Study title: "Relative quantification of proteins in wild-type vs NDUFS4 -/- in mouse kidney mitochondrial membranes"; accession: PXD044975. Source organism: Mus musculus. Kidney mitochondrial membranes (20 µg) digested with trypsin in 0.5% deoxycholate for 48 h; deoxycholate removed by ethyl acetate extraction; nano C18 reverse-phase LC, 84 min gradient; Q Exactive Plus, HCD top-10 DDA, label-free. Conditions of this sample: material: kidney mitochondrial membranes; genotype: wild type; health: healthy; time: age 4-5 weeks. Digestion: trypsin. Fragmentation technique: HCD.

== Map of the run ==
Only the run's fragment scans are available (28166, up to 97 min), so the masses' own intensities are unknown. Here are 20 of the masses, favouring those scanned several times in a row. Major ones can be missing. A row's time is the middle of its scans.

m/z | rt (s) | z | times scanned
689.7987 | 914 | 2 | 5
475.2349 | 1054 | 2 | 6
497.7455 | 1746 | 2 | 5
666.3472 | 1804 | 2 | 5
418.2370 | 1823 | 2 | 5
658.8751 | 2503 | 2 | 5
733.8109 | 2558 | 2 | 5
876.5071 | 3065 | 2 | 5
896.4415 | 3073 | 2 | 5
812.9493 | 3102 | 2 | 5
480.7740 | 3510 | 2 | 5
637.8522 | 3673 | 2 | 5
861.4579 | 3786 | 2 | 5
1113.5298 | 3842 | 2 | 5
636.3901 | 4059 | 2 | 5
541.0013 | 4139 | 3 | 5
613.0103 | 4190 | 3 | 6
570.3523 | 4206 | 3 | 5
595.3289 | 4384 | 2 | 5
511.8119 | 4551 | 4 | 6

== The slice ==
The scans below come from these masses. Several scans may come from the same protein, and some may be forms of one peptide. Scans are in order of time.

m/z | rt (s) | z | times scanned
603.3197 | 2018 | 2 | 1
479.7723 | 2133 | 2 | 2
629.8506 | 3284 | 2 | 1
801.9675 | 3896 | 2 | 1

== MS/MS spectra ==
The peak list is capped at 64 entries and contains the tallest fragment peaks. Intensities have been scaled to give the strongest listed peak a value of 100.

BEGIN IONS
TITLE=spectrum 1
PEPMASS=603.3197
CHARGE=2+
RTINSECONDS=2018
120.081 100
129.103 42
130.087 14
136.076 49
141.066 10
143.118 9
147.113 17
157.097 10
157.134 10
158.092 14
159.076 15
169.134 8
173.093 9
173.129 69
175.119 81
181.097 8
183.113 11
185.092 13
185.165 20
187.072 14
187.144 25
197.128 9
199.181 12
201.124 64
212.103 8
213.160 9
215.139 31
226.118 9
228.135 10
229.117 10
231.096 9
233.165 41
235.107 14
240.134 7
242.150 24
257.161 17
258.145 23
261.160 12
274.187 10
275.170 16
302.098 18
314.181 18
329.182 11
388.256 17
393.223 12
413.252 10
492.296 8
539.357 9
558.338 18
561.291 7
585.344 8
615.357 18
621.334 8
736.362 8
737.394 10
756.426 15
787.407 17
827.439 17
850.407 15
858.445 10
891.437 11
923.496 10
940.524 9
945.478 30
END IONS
Match: LFSAGDALQQR
Chance of being right: 0.99
Protein: Mpv17-like protein (Mpv17l, Q99MS3)
Peaks accounted for:
120.081,imm F
175.119,y1
233.165,a2
945.478,y9
615.357,y5
787.407,y7
158.092,y1-NH3
261.160,b2
858.445,y8

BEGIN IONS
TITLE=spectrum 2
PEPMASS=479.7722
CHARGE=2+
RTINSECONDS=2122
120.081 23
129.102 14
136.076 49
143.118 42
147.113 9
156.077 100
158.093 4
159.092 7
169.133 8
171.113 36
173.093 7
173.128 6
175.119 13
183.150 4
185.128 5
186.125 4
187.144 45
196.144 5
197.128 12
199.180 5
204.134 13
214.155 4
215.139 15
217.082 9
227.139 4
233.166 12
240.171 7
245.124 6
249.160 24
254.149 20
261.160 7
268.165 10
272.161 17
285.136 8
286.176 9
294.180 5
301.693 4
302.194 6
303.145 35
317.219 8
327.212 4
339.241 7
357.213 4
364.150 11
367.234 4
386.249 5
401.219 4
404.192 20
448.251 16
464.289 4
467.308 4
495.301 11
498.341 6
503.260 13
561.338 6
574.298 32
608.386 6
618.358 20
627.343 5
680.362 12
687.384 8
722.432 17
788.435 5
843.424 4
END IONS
Match: VATLAVTFH
Chance of being right: 0.99
Protein: Mpv17-like protein (Mpv17l, Q99MS3)
Peaks accounted for:
156.077,y1
187.144,int. TL-CO
143.118,a2
171.113,b2
303.145,y2
574.298,y5
120.081,imm F
404.192,y3
254.149,b3-H2O
272.161,b3
215.139,int. TL
503.260,y4
197.128,int. TL-H2O
268.165,int. ATL-H2O
286.176,int. ATL
687.384,y6
285.136,y2-H2O
173.093,int. AT
185.128,int. LA
788.435,y7
367.234,b4-H2O
357.213,int. ATLA

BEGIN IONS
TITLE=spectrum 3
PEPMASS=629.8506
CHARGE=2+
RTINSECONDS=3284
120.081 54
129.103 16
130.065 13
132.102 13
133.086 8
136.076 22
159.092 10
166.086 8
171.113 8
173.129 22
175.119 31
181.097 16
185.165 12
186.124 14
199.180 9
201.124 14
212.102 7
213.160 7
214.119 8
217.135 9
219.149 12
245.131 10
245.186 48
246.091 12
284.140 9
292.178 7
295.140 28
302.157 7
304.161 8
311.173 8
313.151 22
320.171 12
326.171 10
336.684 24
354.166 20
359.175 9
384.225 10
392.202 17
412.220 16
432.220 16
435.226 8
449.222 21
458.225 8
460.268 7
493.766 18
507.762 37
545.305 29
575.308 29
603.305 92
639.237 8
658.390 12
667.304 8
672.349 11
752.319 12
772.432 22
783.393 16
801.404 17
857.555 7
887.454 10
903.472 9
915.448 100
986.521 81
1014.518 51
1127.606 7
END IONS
Match: RYPWPTNVLL
Chance of being right: 0.99
Protein: Mpv17-like protein (Mpv17l, Q99MS3)
Peaks accounted for:
915.448,b7
603.305,b4
986.521,a8
1014.518,b8
245.186,y2
507.762,b8 2+
575.308,a4
295.140,int. PTN-H2O
313.151,int. PTN
136.076,imm Y
449.222,b7-H2O 2+
392.202,b6-H2O 2+
801.404,b6
783.393,b6-H2O
412.220,int. PTNV
132.102,y1
320.171,b2
887.454,a7
159.092,imm W
458.225,b7 2+
1127.606,b9
292.178,a2

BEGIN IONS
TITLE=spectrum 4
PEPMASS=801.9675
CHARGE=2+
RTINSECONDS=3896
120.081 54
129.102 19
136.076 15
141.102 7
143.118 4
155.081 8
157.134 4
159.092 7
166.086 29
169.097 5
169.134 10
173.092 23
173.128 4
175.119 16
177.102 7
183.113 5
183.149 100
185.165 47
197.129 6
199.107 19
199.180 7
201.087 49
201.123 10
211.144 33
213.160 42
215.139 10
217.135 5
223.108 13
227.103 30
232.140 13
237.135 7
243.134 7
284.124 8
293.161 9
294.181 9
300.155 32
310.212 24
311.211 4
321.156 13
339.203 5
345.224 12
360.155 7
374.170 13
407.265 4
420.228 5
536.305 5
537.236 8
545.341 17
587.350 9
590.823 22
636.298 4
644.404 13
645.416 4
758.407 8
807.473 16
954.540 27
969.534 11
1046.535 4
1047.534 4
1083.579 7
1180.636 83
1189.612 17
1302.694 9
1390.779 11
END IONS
Match: VLPIPEFYVGSILR
Chance of being right: 0.99
Protein: Large ribosomal subunit protein bL19m (Mrpl19, Q9D338)
Peaks accounted for:
1180.636,y10
120.081,imm F
185.165,a2
213.160,b2
954.540,y8
310.212,b3
590.823,y10 2+
545.341,y5
175.119,y1
807.473,y7
136.076,imm Y
374.170,int. PEF
644.404,y6
1390.779,y12
537.236,int. PEFY
1083.579,y9
636.298,int. PEFYV

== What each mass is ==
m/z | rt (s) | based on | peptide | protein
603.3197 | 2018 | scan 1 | LFSAGDALQQR | Mpv17l
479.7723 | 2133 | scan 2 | VATLAVTFH | Mpv17l
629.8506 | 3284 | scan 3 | RYPWPTNVLL | Mpv17l
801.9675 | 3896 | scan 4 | VLPIPEFYVGSILR | Mrpl19

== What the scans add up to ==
- Scans 1, 2 and 3: 3 peptides of Mpv17-like protein (Mpv17l, Q99MS3). These scans cover residues 14-23, 27-37 and 51-59 of its 194 residues.